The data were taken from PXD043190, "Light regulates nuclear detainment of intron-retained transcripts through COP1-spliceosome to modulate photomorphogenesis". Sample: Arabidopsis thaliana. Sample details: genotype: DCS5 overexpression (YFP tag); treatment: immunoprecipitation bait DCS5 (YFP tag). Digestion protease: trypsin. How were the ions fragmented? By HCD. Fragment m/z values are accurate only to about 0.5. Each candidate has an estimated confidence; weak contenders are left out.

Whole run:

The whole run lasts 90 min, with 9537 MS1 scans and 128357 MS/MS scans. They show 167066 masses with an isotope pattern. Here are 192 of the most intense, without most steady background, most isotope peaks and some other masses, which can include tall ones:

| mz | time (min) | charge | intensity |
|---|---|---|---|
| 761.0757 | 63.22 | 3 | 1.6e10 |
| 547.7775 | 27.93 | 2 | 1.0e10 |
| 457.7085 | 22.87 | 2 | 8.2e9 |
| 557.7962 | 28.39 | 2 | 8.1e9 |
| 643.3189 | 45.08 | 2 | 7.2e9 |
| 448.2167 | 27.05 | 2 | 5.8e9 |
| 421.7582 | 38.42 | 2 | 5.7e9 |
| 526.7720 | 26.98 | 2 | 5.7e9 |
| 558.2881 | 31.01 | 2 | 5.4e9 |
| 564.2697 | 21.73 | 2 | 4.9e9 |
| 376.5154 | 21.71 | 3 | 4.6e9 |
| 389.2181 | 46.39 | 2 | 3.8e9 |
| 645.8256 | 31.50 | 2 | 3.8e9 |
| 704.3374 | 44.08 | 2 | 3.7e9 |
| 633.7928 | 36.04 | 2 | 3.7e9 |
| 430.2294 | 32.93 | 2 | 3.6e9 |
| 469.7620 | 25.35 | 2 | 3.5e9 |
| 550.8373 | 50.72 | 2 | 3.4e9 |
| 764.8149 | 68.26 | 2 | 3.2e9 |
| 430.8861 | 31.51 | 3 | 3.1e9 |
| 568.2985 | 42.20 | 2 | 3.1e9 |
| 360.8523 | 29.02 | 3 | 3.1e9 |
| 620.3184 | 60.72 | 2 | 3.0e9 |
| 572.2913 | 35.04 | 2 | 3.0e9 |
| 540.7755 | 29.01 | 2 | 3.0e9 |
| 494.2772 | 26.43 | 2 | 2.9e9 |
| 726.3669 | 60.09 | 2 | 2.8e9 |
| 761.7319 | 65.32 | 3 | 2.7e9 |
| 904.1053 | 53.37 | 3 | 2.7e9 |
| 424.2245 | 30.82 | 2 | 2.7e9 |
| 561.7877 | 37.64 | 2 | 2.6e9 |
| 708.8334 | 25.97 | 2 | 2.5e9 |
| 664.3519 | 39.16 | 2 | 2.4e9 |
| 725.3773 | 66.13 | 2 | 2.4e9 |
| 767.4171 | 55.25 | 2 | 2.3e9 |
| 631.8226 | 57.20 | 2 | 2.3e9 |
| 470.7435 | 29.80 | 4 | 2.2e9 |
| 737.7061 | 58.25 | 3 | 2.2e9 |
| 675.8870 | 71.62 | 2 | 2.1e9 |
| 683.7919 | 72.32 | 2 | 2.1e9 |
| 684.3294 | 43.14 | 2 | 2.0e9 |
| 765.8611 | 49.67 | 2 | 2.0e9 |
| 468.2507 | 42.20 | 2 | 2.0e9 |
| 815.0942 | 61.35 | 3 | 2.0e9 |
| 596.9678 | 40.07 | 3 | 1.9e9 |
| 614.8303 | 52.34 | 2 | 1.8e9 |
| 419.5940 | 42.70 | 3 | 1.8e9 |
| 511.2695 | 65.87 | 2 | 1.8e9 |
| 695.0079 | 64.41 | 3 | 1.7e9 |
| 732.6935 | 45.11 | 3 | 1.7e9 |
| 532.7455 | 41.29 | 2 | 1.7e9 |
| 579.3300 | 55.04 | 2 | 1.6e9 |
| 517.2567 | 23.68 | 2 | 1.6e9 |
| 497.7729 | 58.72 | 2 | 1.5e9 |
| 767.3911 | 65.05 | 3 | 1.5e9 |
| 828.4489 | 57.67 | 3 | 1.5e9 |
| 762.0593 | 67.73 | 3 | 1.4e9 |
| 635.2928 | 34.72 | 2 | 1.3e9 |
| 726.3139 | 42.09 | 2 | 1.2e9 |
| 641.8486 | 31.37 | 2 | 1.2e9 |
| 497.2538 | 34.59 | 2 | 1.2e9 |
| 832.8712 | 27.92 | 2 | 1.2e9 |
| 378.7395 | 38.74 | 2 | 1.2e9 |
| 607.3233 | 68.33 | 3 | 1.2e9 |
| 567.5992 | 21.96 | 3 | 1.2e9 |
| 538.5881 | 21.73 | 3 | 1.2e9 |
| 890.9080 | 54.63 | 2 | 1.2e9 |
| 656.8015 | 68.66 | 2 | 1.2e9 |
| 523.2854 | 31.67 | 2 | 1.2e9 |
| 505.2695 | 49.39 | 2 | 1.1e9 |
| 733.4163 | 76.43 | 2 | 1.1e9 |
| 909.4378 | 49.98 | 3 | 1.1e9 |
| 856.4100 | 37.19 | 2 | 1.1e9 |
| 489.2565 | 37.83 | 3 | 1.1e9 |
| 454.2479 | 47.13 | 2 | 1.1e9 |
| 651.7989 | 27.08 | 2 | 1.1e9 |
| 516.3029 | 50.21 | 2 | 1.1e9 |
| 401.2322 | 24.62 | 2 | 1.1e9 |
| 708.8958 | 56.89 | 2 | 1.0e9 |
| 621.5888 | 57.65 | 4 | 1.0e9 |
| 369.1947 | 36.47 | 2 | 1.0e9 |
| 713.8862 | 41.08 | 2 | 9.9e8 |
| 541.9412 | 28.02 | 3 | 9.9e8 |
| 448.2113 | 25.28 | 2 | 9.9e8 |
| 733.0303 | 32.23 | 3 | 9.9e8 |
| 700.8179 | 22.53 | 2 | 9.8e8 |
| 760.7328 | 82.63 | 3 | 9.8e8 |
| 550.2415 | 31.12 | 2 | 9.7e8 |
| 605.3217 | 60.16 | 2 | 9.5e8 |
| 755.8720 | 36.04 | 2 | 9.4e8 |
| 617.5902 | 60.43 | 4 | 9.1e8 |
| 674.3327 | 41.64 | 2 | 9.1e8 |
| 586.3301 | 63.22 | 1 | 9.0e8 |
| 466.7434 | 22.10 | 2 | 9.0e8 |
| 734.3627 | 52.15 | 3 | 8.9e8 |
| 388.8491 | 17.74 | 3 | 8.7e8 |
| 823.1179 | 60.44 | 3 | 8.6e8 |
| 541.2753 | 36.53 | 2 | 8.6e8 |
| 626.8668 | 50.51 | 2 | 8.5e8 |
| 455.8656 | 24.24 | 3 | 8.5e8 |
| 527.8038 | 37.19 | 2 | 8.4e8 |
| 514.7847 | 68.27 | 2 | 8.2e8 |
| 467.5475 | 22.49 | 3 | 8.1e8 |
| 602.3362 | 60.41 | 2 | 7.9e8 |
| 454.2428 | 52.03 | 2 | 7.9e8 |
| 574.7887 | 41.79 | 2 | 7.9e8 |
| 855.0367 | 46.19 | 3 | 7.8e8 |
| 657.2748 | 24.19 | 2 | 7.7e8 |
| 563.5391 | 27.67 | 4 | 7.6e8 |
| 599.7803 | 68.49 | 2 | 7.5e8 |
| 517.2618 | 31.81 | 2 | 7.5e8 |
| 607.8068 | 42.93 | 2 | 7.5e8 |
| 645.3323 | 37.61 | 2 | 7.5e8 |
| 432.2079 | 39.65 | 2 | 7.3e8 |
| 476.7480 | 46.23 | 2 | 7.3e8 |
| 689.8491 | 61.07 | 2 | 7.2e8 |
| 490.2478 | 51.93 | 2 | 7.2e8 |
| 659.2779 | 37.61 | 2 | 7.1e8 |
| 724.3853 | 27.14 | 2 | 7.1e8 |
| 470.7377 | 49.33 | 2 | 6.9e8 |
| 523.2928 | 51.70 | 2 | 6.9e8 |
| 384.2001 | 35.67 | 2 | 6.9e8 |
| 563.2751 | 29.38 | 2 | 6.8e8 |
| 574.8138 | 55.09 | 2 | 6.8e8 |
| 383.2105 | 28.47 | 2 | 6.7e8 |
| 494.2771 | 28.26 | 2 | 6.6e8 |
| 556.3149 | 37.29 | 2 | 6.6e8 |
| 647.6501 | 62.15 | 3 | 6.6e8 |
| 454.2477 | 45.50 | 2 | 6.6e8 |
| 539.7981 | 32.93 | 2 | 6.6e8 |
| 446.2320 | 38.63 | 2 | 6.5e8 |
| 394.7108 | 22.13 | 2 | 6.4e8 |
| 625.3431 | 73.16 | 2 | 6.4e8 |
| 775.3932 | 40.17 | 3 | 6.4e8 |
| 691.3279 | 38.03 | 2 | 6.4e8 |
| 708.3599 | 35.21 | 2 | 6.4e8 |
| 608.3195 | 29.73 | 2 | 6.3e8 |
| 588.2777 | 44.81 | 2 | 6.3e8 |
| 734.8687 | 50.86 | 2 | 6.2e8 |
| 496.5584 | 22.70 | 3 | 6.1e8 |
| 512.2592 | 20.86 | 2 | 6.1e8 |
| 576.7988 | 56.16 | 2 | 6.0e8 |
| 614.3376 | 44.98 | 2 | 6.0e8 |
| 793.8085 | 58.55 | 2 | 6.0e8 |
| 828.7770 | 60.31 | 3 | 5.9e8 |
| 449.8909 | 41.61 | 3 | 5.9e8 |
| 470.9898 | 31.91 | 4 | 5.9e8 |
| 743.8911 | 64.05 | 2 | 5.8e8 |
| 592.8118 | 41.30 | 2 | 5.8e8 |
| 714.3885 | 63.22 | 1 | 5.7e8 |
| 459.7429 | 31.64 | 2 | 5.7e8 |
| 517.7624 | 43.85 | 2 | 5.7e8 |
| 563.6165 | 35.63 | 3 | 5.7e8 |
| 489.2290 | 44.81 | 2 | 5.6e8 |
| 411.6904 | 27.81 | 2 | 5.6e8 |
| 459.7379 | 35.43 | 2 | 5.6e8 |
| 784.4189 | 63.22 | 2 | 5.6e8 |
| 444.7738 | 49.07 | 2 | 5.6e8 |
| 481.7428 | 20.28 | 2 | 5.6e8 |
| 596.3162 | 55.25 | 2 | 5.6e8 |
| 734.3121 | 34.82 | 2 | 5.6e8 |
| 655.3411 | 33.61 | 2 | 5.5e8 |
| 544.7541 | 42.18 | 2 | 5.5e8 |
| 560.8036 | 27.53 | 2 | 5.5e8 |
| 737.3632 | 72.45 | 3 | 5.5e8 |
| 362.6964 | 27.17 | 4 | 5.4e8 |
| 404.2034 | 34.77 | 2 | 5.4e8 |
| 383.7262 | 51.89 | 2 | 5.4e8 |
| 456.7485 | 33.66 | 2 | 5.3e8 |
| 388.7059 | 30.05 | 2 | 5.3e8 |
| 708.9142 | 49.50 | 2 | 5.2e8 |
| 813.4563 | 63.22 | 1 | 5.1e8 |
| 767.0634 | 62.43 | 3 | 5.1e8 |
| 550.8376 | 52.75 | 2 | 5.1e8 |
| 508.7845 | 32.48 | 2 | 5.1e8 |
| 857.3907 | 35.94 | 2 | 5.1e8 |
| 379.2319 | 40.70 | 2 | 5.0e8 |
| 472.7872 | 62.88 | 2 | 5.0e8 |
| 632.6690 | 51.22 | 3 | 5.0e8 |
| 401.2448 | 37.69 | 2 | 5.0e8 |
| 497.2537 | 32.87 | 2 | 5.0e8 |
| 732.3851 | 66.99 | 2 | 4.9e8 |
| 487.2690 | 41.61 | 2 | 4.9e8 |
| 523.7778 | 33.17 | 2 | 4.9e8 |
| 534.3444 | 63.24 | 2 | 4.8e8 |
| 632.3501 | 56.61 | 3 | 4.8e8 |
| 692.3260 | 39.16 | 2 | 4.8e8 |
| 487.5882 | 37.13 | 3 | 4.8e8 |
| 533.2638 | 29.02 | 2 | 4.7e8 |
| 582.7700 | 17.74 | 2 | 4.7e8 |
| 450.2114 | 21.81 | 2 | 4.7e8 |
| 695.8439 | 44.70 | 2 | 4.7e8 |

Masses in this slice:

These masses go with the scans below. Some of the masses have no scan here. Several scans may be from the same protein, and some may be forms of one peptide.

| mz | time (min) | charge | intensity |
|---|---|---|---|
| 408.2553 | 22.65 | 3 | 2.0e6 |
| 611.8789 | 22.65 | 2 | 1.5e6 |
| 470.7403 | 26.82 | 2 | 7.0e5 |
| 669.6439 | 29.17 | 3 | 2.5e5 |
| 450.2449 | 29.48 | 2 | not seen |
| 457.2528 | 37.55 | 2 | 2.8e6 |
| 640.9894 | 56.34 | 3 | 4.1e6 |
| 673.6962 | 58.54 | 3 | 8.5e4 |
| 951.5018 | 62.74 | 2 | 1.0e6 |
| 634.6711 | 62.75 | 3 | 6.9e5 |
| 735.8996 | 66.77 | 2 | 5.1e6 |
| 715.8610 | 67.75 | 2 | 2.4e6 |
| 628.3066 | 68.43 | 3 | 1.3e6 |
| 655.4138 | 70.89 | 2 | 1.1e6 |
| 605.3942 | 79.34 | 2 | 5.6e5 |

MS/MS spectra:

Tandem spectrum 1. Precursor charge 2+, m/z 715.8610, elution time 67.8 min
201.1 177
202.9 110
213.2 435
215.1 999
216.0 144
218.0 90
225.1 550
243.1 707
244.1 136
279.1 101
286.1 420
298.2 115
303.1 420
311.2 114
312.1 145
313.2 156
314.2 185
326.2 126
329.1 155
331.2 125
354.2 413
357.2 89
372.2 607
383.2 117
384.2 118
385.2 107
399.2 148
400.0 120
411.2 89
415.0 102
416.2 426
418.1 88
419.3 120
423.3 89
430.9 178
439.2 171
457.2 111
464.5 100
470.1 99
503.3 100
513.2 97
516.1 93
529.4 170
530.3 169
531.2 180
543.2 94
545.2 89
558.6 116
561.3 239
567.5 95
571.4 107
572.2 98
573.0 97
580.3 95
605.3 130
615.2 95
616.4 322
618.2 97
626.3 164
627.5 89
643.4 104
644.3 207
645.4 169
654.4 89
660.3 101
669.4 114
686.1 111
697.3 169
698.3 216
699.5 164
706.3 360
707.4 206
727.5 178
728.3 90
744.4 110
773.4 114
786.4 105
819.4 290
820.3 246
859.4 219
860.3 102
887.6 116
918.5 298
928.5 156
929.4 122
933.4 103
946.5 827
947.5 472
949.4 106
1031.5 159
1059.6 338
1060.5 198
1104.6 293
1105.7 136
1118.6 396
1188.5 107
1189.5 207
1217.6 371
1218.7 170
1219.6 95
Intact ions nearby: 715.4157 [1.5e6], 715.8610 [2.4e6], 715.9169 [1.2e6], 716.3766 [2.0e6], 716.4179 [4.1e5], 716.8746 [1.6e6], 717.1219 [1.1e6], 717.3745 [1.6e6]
Peptide call: ELEISDQSLLFH (99%)
Identified fragments:
ion	m/z
a(2)	215.1
y(8)	946.5
b(2)	243.1
b(3)	372.2
b(2)-H2O	225.1
y(8) isotope	947.5
y(3)	416.2
y(2)	303.1
b(3)-H2O	354.2
y(9)	1059.6
y(5)	616.4
y(7)	859.4
y(9) isotope	1060.5
y(4)	529.4
y(8)-H2O	928.5
a(4)	457.2
y(6)	744.4
y(10)	1188.5
y(7) isotope	860.3

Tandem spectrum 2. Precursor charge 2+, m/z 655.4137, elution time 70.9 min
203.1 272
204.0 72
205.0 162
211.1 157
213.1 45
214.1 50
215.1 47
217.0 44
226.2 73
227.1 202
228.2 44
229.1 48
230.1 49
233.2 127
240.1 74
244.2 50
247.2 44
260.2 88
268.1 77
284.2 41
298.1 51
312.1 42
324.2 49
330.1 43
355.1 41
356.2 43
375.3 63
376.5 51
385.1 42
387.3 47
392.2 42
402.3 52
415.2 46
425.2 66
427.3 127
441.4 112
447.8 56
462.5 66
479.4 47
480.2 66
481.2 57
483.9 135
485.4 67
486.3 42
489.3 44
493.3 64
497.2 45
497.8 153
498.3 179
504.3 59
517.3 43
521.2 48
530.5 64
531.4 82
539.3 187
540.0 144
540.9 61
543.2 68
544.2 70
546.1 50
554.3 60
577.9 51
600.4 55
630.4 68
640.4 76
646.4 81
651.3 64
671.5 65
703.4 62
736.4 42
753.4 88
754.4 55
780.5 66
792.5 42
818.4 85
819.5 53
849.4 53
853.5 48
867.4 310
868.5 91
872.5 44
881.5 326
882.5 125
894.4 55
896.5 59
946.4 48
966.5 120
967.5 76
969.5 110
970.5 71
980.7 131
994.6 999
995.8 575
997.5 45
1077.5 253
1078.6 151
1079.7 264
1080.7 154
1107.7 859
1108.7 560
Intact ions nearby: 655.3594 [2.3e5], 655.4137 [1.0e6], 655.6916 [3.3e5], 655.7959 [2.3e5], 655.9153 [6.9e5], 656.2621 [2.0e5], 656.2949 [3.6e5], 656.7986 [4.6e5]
Peptide call: TTQLRAPLLIIA (95%)
Identified fragments:
ion	m/z
b(9)	994.6
y(10) or b(10)	1107.7
b(9) isotope	995.8
b(8)	881.5
y(2) or b(2)	203.1
a(10)	1079.7
b(9)++	497.8
b(4)-NH3	427.3
b(8) isotope	882.5
b(8)++	441.4
parent-H2O++	646.4
b(6)	671.5
b(5)	600.4
a(8)	853.5

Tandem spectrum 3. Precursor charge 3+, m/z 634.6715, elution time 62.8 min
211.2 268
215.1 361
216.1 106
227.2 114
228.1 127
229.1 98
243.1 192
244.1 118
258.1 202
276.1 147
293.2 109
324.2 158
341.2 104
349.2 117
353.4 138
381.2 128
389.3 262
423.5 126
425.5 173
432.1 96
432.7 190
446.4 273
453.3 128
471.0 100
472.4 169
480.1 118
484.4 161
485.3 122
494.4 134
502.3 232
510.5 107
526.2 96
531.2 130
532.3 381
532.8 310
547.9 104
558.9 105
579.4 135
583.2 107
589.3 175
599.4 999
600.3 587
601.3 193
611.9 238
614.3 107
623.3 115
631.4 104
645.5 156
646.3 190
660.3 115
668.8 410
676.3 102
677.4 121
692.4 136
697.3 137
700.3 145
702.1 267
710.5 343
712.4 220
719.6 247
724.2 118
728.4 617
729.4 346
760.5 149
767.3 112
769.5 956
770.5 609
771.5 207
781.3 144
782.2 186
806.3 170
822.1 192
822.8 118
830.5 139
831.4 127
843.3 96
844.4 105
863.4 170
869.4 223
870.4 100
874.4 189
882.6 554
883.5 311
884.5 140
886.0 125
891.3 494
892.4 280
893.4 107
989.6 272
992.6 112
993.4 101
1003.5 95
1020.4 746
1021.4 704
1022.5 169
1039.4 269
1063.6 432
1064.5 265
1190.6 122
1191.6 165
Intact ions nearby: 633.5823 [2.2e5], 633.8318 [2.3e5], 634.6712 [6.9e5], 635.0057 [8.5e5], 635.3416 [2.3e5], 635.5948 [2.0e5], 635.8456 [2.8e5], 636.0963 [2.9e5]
Peptide call: DVNRENYELGLPIIEK (99%)
Identified fragments:
ion	m/z
y(5)	599.4
y(7)	769.5
b(8)	1020.4
b(6)	728.4
y(7) isotope	770.5
y(8)	882.6
b(7)	891.3
b(2)	215.1
b(6) isotope	729.4
y(8) isotope	883.5
b(7) isotope	892.4
b(7)++	446.4
y(3)	389.3
y(4)	502.3
y(6)	712.4
b(4)++	243.1
b(7)-NH3	874.4
a(7)	863.4
y(2)	276.1
b(10)	1190.6
b(5)	614.3
y(14)++	844.4

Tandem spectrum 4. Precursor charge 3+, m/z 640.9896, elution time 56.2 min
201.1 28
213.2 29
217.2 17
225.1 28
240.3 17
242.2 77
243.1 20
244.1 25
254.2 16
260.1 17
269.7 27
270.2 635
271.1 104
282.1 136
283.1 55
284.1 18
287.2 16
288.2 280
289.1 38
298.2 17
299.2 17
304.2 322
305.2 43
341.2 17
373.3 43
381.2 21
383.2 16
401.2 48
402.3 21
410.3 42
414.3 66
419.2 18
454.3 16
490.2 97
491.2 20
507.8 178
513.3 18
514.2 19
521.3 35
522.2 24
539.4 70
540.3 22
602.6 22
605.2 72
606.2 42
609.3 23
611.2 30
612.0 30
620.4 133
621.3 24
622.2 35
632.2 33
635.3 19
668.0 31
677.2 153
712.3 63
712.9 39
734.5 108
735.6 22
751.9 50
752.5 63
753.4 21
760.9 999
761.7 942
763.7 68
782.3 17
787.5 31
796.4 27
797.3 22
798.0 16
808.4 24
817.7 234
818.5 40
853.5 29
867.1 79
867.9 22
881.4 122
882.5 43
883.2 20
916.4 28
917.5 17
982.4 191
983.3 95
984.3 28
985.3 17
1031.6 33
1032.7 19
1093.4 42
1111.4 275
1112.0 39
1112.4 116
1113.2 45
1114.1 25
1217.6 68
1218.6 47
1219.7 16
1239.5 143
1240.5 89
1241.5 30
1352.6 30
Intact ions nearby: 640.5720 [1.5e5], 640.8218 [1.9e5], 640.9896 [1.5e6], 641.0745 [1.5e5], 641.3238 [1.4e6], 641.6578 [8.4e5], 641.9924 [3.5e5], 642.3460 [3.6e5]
Peptide call: STVIPAIKETFEDADER (99%)
Identified fragments:
ion	m/z
y(13)++	760.9
b(3)-H2O	270.2
y(2)	304.2
b(3)	288.2
y(9)	1111.4
y(14)++	817.7
y(8)	982.4
y(13)+++	507.8
y(11)++	677.2
y(10)	1239.5
y(10)++	620.4
y(7)	881.4
y(6)	734.5
y(4)	490.2
y(8) isotope	983.3
y(10) isotope	1240.5
y(15)++	867.1
y(5)	605.2
y(12)++	712.3
a(4)	373.3
y(7) isotope	882.5
y(11)	1352.6
y(6) isotope	735.6
y(4) isotope	491.2
y(3)	419.2

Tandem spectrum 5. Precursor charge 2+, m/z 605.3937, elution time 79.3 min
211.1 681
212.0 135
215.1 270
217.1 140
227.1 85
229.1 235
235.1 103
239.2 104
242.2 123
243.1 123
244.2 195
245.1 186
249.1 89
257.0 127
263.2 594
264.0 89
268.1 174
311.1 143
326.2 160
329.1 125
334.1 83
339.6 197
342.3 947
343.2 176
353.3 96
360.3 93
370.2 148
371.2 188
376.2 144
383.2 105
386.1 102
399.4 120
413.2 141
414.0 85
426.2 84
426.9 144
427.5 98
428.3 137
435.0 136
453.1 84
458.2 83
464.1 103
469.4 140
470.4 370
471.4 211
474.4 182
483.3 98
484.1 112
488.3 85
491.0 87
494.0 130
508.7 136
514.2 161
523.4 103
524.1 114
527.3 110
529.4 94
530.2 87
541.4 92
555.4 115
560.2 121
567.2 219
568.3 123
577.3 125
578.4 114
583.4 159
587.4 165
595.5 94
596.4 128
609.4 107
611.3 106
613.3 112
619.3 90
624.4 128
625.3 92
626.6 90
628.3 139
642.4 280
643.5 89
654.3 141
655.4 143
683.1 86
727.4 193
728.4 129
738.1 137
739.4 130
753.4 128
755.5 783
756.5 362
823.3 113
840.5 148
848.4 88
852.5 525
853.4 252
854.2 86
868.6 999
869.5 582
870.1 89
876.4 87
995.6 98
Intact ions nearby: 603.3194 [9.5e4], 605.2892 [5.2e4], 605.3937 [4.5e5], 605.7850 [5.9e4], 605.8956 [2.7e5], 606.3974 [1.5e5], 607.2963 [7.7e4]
Peptide call: ITAIKDIIPIL (99%)
Identified fragments:
ion	m/z
b(8)	868.6
y(3)	342.3
b(7)	755.5
b(8) isotope	869.5
b(7) isotope	756.5
b(6)	642.4
b(2)	215.1
b(3)-H2O	268.1
parent-H2O++	596.4
b(6)-H2O	624.4
b(5)	527.3
y(9)	995.6
b(6) isotope	643.5

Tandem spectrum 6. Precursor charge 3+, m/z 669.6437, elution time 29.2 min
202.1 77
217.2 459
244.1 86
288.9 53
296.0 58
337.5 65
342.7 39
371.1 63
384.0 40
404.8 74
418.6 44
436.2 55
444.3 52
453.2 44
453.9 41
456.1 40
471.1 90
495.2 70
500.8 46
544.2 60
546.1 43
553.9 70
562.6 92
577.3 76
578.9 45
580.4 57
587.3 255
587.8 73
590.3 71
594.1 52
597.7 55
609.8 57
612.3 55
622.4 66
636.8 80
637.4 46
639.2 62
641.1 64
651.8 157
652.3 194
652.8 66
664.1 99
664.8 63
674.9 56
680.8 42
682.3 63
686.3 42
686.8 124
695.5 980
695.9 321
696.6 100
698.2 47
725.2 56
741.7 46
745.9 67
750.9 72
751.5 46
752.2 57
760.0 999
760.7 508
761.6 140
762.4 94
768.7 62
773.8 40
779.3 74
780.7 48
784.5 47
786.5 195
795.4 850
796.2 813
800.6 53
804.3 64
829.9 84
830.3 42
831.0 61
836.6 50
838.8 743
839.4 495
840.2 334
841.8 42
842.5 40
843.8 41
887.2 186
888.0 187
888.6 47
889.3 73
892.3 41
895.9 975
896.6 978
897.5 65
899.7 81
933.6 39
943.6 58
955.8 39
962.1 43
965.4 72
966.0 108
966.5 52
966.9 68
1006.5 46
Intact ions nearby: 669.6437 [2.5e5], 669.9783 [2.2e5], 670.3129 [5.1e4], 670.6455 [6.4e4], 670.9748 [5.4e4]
Peptide call: SENSAESESSGRPVGQVMR (99%)
Identified fragments:
ion	m/z
y(14)++	760.0
y(13)++	695.5
y(17)++	895.9
y(15)++	795.4
y(16)++	838.8
b(2)	217.2
y(11)++	587.3
y(7)	786.5
y(12)++	652.3
y(17)-H2O++	887.2
b(5)-H2O	471.1
y(16)-H2O++	829.9
y(5)	590.3

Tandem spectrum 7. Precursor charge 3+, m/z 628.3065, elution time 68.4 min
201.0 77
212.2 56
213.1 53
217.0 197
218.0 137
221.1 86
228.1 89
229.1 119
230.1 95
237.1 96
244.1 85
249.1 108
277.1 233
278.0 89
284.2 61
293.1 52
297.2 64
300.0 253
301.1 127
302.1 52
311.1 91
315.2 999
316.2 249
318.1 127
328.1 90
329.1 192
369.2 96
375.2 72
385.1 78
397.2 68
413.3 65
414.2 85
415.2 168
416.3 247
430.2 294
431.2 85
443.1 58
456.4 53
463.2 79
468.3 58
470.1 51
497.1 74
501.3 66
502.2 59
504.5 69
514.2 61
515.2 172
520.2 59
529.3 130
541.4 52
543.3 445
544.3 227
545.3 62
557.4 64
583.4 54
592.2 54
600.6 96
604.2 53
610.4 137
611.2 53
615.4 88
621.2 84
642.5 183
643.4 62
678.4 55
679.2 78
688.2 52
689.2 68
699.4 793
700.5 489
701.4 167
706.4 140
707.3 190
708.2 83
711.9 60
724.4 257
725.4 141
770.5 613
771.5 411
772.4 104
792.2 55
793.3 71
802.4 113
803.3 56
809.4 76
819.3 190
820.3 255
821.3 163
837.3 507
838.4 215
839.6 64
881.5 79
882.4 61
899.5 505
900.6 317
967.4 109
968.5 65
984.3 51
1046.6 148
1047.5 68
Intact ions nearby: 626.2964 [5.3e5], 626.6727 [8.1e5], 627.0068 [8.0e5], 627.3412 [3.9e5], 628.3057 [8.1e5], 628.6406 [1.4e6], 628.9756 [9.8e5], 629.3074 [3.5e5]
Peptide call: TDTYENLFEAGVIDPAK (99%)
Identified fragments:
ion	m/z
y(3)	315.2
y(7)	699.4
y(8)	770.5
b(7)	837.3
y(9)	899.5
y(5)	543.3
y(9) isotope	900.6
y(4)	430.2
b(6)	724.4
b(7)-NH3	820.3
b(7) isotope	838.4
b(6)-NH3	707.3
y(6)	642.5
b(7)-NH3 isotope	821.3
y(10)	1046.6
b(6) isotope	725.4
b(5)	610.4
b(3)	318.1
y(4) isotope	431.2
b(11)++	621.2
b(6)-NH3 isotope	708.2
b(4)-H2O	463.2
y(9)-H2O	881.5
y(10) isotope	1047.5
b(9)++	557.4
y(3)-H2O	297.2
y(6) isotope	643.4
b(5) isotope	611.2

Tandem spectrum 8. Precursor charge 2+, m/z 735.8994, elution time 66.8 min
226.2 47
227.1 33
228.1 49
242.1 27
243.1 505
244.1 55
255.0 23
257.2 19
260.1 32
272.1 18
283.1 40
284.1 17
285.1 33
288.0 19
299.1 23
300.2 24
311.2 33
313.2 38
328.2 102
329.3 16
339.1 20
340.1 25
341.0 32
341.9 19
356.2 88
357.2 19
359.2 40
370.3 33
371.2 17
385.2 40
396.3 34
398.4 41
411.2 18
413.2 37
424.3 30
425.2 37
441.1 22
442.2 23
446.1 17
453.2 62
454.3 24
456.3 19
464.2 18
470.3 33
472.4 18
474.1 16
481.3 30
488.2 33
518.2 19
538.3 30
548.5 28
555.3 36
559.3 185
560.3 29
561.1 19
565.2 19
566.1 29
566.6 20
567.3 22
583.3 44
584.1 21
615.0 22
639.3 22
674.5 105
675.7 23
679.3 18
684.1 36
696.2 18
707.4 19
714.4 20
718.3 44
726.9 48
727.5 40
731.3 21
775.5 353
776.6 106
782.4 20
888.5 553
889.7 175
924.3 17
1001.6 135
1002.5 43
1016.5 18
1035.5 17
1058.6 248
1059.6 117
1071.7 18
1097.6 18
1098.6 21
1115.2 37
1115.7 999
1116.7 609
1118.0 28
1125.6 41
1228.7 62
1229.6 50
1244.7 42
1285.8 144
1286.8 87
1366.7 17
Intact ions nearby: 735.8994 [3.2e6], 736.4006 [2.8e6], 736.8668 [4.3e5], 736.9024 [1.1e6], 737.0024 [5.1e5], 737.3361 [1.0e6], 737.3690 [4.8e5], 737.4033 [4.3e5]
Peptide call: NAGIGGIITDAEALR (99%)
Identified fragments:
ion	m/z
y(11)	1115.7
y(11) isotope	1116.7
y(8)	888.5
b(3)	243.1
y(7)	775.5
y(10)	1058.6
y(5)	559.3
y(13)	1285.8
y(9)	1001.6
y(10) isotope	1059.6
y(7) isotope	776.6
y(6)	674.5
a(4)	328.2
b(4)	356.2
y(13) isotope	1286.8
b(6)-NH3	453.2
y(12)	1228.7
y(12) isotope	1229.6
parent-H2O++	726.9
b(3)-NH3	226.2
b(7)	583.3
y(9) isotope	1002.5
y(3)	359.2
a(5)	385.2
b(5)	413.2
a(7)	555.3
b(5)-NH3	396.3
y(4)	488.2
y(5) isotope	560.3
b(6)-NH3 isotope	454.3
a(6)	442.2
y(12)++	615.0
y(11)-NH3	1098.6
b(4)-NH3	339.1
b(4) isotope	357.2

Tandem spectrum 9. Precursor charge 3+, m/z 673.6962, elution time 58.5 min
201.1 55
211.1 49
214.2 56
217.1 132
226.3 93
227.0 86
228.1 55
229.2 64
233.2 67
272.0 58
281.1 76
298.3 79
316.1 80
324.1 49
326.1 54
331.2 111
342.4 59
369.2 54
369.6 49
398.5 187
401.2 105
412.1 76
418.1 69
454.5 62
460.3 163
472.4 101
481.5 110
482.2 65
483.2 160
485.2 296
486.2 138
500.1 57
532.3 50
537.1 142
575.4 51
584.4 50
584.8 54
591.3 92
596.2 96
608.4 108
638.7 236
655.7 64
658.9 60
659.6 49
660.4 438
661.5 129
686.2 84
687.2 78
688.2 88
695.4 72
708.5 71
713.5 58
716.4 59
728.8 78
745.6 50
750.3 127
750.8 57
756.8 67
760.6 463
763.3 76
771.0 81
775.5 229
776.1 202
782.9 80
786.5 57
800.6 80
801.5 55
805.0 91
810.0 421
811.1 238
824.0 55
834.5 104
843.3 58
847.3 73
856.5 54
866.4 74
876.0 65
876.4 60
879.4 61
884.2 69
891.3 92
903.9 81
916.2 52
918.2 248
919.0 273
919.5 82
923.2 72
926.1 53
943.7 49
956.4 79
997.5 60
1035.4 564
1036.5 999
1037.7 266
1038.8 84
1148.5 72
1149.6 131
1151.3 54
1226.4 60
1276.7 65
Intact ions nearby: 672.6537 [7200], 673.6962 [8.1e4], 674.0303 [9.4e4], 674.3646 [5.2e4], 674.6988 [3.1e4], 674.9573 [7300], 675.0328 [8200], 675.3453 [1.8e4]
Peptide call: ALSEVSGVKLPYN(deam)SIEGVR (98%)
Identified fragments:
ion	m/z
y(9)	1035.4
y(14)++	760.6
y(6)	660.4
y(15)++	810.0
y(17)++	918.2
y(11)++	638.7
y(7)	775.5
y(4)	460.3
y(6) isotope	661.5
y(3)	331.2
b(4)	401.2
y(11)	1276.7

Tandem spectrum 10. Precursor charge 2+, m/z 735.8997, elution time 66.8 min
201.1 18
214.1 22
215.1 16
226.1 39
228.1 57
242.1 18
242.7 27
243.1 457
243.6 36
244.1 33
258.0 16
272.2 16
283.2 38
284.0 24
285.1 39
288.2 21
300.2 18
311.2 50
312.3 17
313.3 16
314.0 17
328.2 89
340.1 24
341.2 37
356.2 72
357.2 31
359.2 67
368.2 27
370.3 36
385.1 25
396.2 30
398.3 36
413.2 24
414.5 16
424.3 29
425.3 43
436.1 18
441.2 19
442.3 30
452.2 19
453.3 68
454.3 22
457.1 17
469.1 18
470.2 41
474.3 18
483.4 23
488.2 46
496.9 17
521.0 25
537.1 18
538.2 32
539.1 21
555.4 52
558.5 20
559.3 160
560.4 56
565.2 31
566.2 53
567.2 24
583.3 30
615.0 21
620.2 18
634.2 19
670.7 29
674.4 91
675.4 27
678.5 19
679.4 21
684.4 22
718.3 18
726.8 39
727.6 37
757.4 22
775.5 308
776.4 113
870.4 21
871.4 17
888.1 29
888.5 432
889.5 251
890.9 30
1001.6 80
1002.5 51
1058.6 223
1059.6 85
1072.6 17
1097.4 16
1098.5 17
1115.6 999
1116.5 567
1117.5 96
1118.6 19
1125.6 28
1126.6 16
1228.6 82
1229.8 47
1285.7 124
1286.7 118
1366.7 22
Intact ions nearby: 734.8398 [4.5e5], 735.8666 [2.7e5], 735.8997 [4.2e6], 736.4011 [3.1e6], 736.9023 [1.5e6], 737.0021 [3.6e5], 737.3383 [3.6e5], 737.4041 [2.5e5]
Same precursor as scan 8 and at about the same time. Shared peaks include scan 8's y(7), y(8), y(9), y(10), y(11), y(12), y(12)++ and y(13).
Peptide call: NAGIGGIITDAEALR (99%)
Identified fragments:
ion	m/z
y(11)	1115.6
y(11) isotope	1116.5
b(3)	243.1
y(8)	888.5
y(7)	775.5
y(8) isotope	889.5
y(10)	1058.6
y(5)	559.3
y(13)	1285.7
y(13) isotope	1286.7
y(7) isotope	776.4
y(6)	674.4
a(4)	328.2
y(10) isotope	1059.6
y(12)	1228.6
y(9)	1001.6
b(4)	356.2
b(6)-NH3	453.3
y(3)	359.2
y(5) isotope	560.4
b(7)-NH3	566.2
y(9) isotope	1002.5
y(12) isotope	1229.8
y(4)	488.2
b(3)-NH3	226.1
parent-H2O++	726.8
y(3)-H2O	341.2
b(7)-H2O	565.2
b(5)-NH3	396.2
b(7)	583.3
a(6)	442.3
y(6) isotope	675.4
a(5)	385.1
b(5)	413.2
b(7)-NH3 isotope	567.2
y(7)-H2O	757.4
b(6)-NH3 isotope	454.3
y(2)	288.2
b(8)-NH3	679.4
y(12)++	615.0
y(8)-H2O	870.4

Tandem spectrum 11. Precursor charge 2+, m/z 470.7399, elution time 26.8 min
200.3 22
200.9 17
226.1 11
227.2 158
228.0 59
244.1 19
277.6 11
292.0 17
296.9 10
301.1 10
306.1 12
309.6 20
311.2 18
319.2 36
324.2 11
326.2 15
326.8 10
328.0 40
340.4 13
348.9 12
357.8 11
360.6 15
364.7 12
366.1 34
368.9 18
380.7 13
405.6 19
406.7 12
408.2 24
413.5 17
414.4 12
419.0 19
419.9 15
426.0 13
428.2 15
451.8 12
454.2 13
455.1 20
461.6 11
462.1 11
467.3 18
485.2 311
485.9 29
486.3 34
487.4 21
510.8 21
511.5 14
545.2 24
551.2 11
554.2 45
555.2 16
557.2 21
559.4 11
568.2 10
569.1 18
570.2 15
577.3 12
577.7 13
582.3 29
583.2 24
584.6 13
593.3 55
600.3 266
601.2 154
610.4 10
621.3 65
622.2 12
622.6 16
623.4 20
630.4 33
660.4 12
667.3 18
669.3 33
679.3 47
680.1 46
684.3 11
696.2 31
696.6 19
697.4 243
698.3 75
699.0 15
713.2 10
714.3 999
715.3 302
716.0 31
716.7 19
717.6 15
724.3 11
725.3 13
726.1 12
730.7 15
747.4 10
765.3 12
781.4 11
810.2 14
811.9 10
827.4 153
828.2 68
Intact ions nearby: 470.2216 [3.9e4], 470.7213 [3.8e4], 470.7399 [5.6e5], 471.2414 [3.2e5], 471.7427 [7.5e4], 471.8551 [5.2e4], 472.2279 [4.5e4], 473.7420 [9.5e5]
Peptide call: IPEDQNPK (75%)
Identified fragments:
ion	m/z
b(6)	697.4
y(2)-NH3	227.2
y(7)	827.4
b(6) isotope	698.3
y(7) isotope	828.2
b(6)-H2O	679.3
a(6)	669.3

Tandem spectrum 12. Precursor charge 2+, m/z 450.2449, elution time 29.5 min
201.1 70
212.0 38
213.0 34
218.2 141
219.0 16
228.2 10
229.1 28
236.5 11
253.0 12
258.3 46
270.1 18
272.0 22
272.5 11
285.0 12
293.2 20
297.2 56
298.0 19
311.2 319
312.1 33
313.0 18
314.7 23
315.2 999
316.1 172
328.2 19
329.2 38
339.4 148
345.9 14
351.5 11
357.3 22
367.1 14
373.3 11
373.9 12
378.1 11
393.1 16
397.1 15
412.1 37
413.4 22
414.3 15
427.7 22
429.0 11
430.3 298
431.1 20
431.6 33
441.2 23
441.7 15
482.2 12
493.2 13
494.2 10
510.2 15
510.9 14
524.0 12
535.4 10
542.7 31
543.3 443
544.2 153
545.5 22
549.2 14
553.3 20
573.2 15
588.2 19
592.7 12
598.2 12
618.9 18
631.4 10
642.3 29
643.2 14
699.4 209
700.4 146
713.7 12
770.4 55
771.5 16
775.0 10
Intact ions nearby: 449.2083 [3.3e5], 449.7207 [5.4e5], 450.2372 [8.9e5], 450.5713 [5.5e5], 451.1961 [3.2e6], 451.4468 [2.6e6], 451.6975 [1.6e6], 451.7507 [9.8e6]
Relative to scan 7, this peptide measures about 983.42 Da lighter. The peaks in common include scan 7's y(3), y(4), y(5), y(6), y(7) and y(8).
Peptide call: EAGVIDPAK (99%)
Identified fragments:
ion	m/z
y(3)	315.2
y(5)	543.3
y(4)	430.3
y(7)	699.4
y(5) isotope	544.2
y(2)	218.2
b(2)	201.1
y(3)-H2O	297.2
y(8)	770.4
b(3)	258.3
a(4)	329.2
y(4)-H2O	412.1
y(6)	642.3
y(4) isotope	431.1
y(8) isotope	771.5
y(6) isotope	643.2

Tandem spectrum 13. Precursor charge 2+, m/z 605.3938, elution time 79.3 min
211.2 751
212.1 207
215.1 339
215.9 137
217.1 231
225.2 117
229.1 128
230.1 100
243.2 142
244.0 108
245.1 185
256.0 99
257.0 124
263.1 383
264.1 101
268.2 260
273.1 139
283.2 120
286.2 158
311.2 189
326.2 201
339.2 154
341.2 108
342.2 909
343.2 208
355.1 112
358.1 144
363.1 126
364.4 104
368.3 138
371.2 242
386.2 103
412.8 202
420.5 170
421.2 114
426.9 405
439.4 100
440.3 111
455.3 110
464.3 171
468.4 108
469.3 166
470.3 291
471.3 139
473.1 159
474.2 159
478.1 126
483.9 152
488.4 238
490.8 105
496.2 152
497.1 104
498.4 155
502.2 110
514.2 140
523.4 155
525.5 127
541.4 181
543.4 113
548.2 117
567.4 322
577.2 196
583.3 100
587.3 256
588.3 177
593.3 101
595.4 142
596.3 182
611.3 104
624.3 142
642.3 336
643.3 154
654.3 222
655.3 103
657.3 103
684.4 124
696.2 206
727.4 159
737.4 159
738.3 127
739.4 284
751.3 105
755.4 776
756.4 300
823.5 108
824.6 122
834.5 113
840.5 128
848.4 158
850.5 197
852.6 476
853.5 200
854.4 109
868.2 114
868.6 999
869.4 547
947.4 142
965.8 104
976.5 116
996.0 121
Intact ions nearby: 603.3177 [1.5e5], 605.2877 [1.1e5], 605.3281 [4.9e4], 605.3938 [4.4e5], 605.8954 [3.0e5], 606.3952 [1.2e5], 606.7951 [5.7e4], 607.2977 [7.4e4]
The same precursor as scan 5 and at about the same time. The peaks in common include scan 5's b(2), b(6), b(7), b(8) and y(3).
Peptide call: ITAIKDIIPIL (99%)
Identified fragments:
ion	m/z
b(8)	868.6
y(3)	342.2
b(7)	755.4
b(2)	215.1
b(6)	642.3
b(7) isotope	756.4
b(3)-H2O	268.2
b(8)-H2O	850.5
y(2)	245.1
parent-H2O++	596.3
b(7)-H2O	737.4
b(3)	286.2
b(6) isotope	643.3
b(6)-H2O	624.3
y(4)	455.3

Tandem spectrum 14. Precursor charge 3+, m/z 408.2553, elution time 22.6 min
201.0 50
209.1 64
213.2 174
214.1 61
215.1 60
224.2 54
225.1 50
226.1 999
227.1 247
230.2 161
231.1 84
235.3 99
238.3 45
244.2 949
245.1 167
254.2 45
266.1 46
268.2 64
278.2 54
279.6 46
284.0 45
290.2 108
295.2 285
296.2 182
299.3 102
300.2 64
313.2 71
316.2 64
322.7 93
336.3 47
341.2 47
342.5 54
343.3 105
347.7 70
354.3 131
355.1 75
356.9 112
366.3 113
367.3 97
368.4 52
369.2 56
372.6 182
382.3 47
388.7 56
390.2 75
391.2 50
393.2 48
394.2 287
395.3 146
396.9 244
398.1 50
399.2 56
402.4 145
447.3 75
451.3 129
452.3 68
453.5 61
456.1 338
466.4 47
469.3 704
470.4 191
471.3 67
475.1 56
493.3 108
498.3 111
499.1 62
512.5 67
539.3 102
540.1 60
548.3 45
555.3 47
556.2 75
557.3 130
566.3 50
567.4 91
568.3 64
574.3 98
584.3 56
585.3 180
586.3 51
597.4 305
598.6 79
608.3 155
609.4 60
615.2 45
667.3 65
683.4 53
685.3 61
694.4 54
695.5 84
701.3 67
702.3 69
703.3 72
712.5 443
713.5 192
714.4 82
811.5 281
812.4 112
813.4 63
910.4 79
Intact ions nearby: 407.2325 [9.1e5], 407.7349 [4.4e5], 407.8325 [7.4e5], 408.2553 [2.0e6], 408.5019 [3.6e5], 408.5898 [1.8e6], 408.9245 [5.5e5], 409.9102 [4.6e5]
Peptide call: QAIVVDKPKPK (99%)
Identified fragments:
ion	m/z
y(2)-H2O	226.1
y(2)	244.2
y(4)	469.3
y(6)	712.5
y(8)++	456.1
y(5)	597.4
b(3)-H2O	295.2
y(7)	811.5
y(6) isotope	713.5
y(4) isotope	470.4
parent-H2O+++	402.4
y(3)-H2O	354.3
y(4)-H2O	451.3
y(7) isotope	812.4
y(6)++	356.9
b(5)-H2O	493.3
y(5)++	299.3
y(4)++	235.3
y(6)-NH3	695.5
y(5) isotope	598.6
b(3)	313.2

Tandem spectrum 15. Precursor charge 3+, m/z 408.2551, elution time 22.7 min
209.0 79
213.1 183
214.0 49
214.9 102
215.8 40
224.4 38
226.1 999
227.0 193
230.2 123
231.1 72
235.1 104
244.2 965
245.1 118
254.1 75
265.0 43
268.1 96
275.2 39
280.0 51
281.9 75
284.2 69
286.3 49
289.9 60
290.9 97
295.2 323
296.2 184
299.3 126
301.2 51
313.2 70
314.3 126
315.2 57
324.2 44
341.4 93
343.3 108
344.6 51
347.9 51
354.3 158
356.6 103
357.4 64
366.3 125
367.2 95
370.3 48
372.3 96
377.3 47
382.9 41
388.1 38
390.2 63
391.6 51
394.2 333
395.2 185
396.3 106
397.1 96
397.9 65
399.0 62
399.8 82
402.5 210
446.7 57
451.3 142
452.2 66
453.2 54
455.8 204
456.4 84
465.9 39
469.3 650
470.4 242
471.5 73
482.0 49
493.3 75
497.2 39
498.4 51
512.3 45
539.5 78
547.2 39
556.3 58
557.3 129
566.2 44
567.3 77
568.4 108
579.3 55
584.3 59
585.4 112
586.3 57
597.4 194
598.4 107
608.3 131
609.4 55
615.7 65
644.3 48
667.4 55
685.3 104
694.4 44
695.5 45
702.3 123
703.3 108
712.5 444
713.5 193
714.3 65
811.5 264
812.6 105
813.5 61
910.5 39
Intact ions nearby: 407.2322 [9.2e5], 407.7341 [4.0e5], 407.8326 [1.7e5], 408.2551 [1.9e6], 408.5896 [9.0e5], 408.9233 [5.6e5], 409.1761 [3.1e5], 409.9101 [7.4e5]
The same precursor as scan 14 and at about the same time. Recurring here: scan 14's b(3), y(2), y(4), y(5), y(5)++, y(6), y(7) and y(8)++.
Peptide call: QAIVVDKPKPK (99%)
Identified fragments:
ion	m/z
y(2)-H2O	226.1
y(2)	244.2
y(4)	469.3
y(6)	712.5
b(4)-H2O	394.2
b(3)-H2O	295.2
y(7)	811.5
y(4) isotope	470.4
parent-H2O+++	402.5
y(8)++	455.8
y(5)	597.4
y(6) isotope	713.5
y(3)-H2O	354.3
y(4)-H2O	451.3
b(6)-H2O	608.3
y(5)++	299.3
y(7) isotope	812.6
y(3)	372.3
b(3)	313.2
y(9)++	512.3
y(8)	910.5

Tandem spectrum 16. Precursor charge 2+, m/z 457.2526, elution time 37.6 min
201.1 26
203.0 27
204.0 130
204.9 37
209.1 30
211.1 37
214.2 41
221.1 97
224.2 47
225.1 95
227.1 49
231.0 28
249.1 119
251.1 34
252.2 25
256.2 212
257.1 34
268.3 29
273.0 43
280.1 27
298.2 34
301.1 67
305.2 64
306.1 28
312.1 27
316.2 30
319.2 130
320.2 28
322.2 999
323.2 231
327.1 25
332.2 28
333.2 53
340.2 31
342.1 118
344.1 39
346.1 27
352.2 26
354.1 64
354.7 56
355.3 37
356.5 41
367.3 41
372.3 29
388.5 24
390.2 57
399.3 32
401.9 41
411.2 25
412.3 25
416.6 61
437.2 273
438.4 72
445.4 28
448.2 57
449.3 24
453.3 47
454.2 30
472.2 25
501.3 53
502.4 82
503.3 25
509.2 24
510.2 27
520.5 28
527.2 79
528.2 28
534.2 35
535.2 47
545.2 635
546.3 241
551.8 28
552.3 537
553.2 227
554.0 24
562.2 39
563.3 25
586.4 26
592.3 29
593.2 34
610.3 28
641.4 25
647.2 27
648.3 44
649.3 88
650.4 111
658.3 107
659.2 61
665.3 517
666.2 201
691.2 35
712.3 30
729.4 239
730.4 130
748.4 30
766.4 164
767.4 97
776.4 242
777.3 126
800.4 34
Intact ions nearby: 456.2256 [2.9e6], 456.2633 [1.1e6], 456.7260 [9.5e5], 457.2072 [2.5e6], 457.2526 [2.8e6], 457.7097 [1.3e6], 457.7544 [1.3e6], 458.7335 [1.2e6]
Peptide call: ALALPEDGK (99%)
Identified fragments:
ion	m/z
y(5)	545.2
y(5) isotope	546.3
y(7)	729.4
b(3)	256.2
y(3)	319.2
y(2)	204.0
y(7) isotope	730.4
y(6)	658.3
y(5)-H2O	527.2
y(3)-H2O	301.1
y(6) isotope	659.2
y(7)-NH3	712.3

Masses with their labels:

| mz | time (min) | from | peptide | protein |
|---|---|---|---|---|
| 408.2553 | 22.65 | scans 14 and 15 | QAIVVDKPKPK | CPN60A1 |
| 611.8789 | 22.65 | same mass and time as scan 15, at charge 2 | QAIVVDKPKPK | CPN60A1 |
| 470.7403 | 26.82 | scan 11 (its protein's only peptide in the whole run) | IPEDQNPK (uncertain) | DUF3511 domain protein (DUF3511) (A0A1P8B2T9), if the peptide is right (rests on one peptide) |
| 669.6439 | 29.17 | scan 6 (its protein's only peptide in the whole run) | SENSAESESSGRPVGQVMR | MIK19.5 (rests on one peptide) |
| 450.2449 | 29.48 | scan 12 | EAGVIDPAK | CPN60A1 |
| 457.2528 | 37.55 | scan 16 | ALALPEDGK | CCOAOMT1 |
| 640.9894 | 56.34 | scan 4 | STVIPAIKETFEDADER | CPN60A1 |
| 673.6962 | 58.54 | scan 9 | ALSEVSGVKLPYN(deam)SIEGVR | EMB1467 |
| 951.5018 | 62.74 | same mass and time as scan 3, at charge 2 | DVNRENYELGLPIIEK | CCOAOMT1 |
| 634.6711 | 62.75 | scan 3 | DVNRENYELGLPIIEK | CCOAOMT1 |
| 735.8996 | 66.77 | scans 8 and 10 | NAGIGGIITDAEALR | SDR1 |
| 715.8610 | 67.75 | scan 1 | ELEISDQSLLFH | SDR1 |
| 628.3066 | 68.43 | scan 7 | TDTYENLFEAGVIDPAK | CPN60A1 |
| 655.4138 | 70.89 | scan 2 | TTQLRAPLLIIA | CPN60A1 |
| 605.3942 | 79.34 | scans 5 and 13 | ITAIKDIIPIL | CPN60A1 |

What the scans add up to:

- Scans 1, 8 and 10: 2 peptides of (+)-neomenthol dehydrogenase (SDR1, Q9M2E2). These scans cover residues 53-64 and 94-108 of its 296 residues.
- Scans 2, 4, 5, 7, 12, 13, 14 and 15: 6 peptides of Chaperonin 60 subunit alpha 1, chloroplastic (CPN60A1, P21238). These scans cover residues 271-281, 284-295, 467-483, 528-544 and 564-574 of its 586 residues.
- Scans 3 and 16: 2 peptides of Caffeoyl-CoA O-methyltransferase 1 (CCOAOMT1, O49499). These scans cover residues 110-118 and 123-138 of its 259 residues.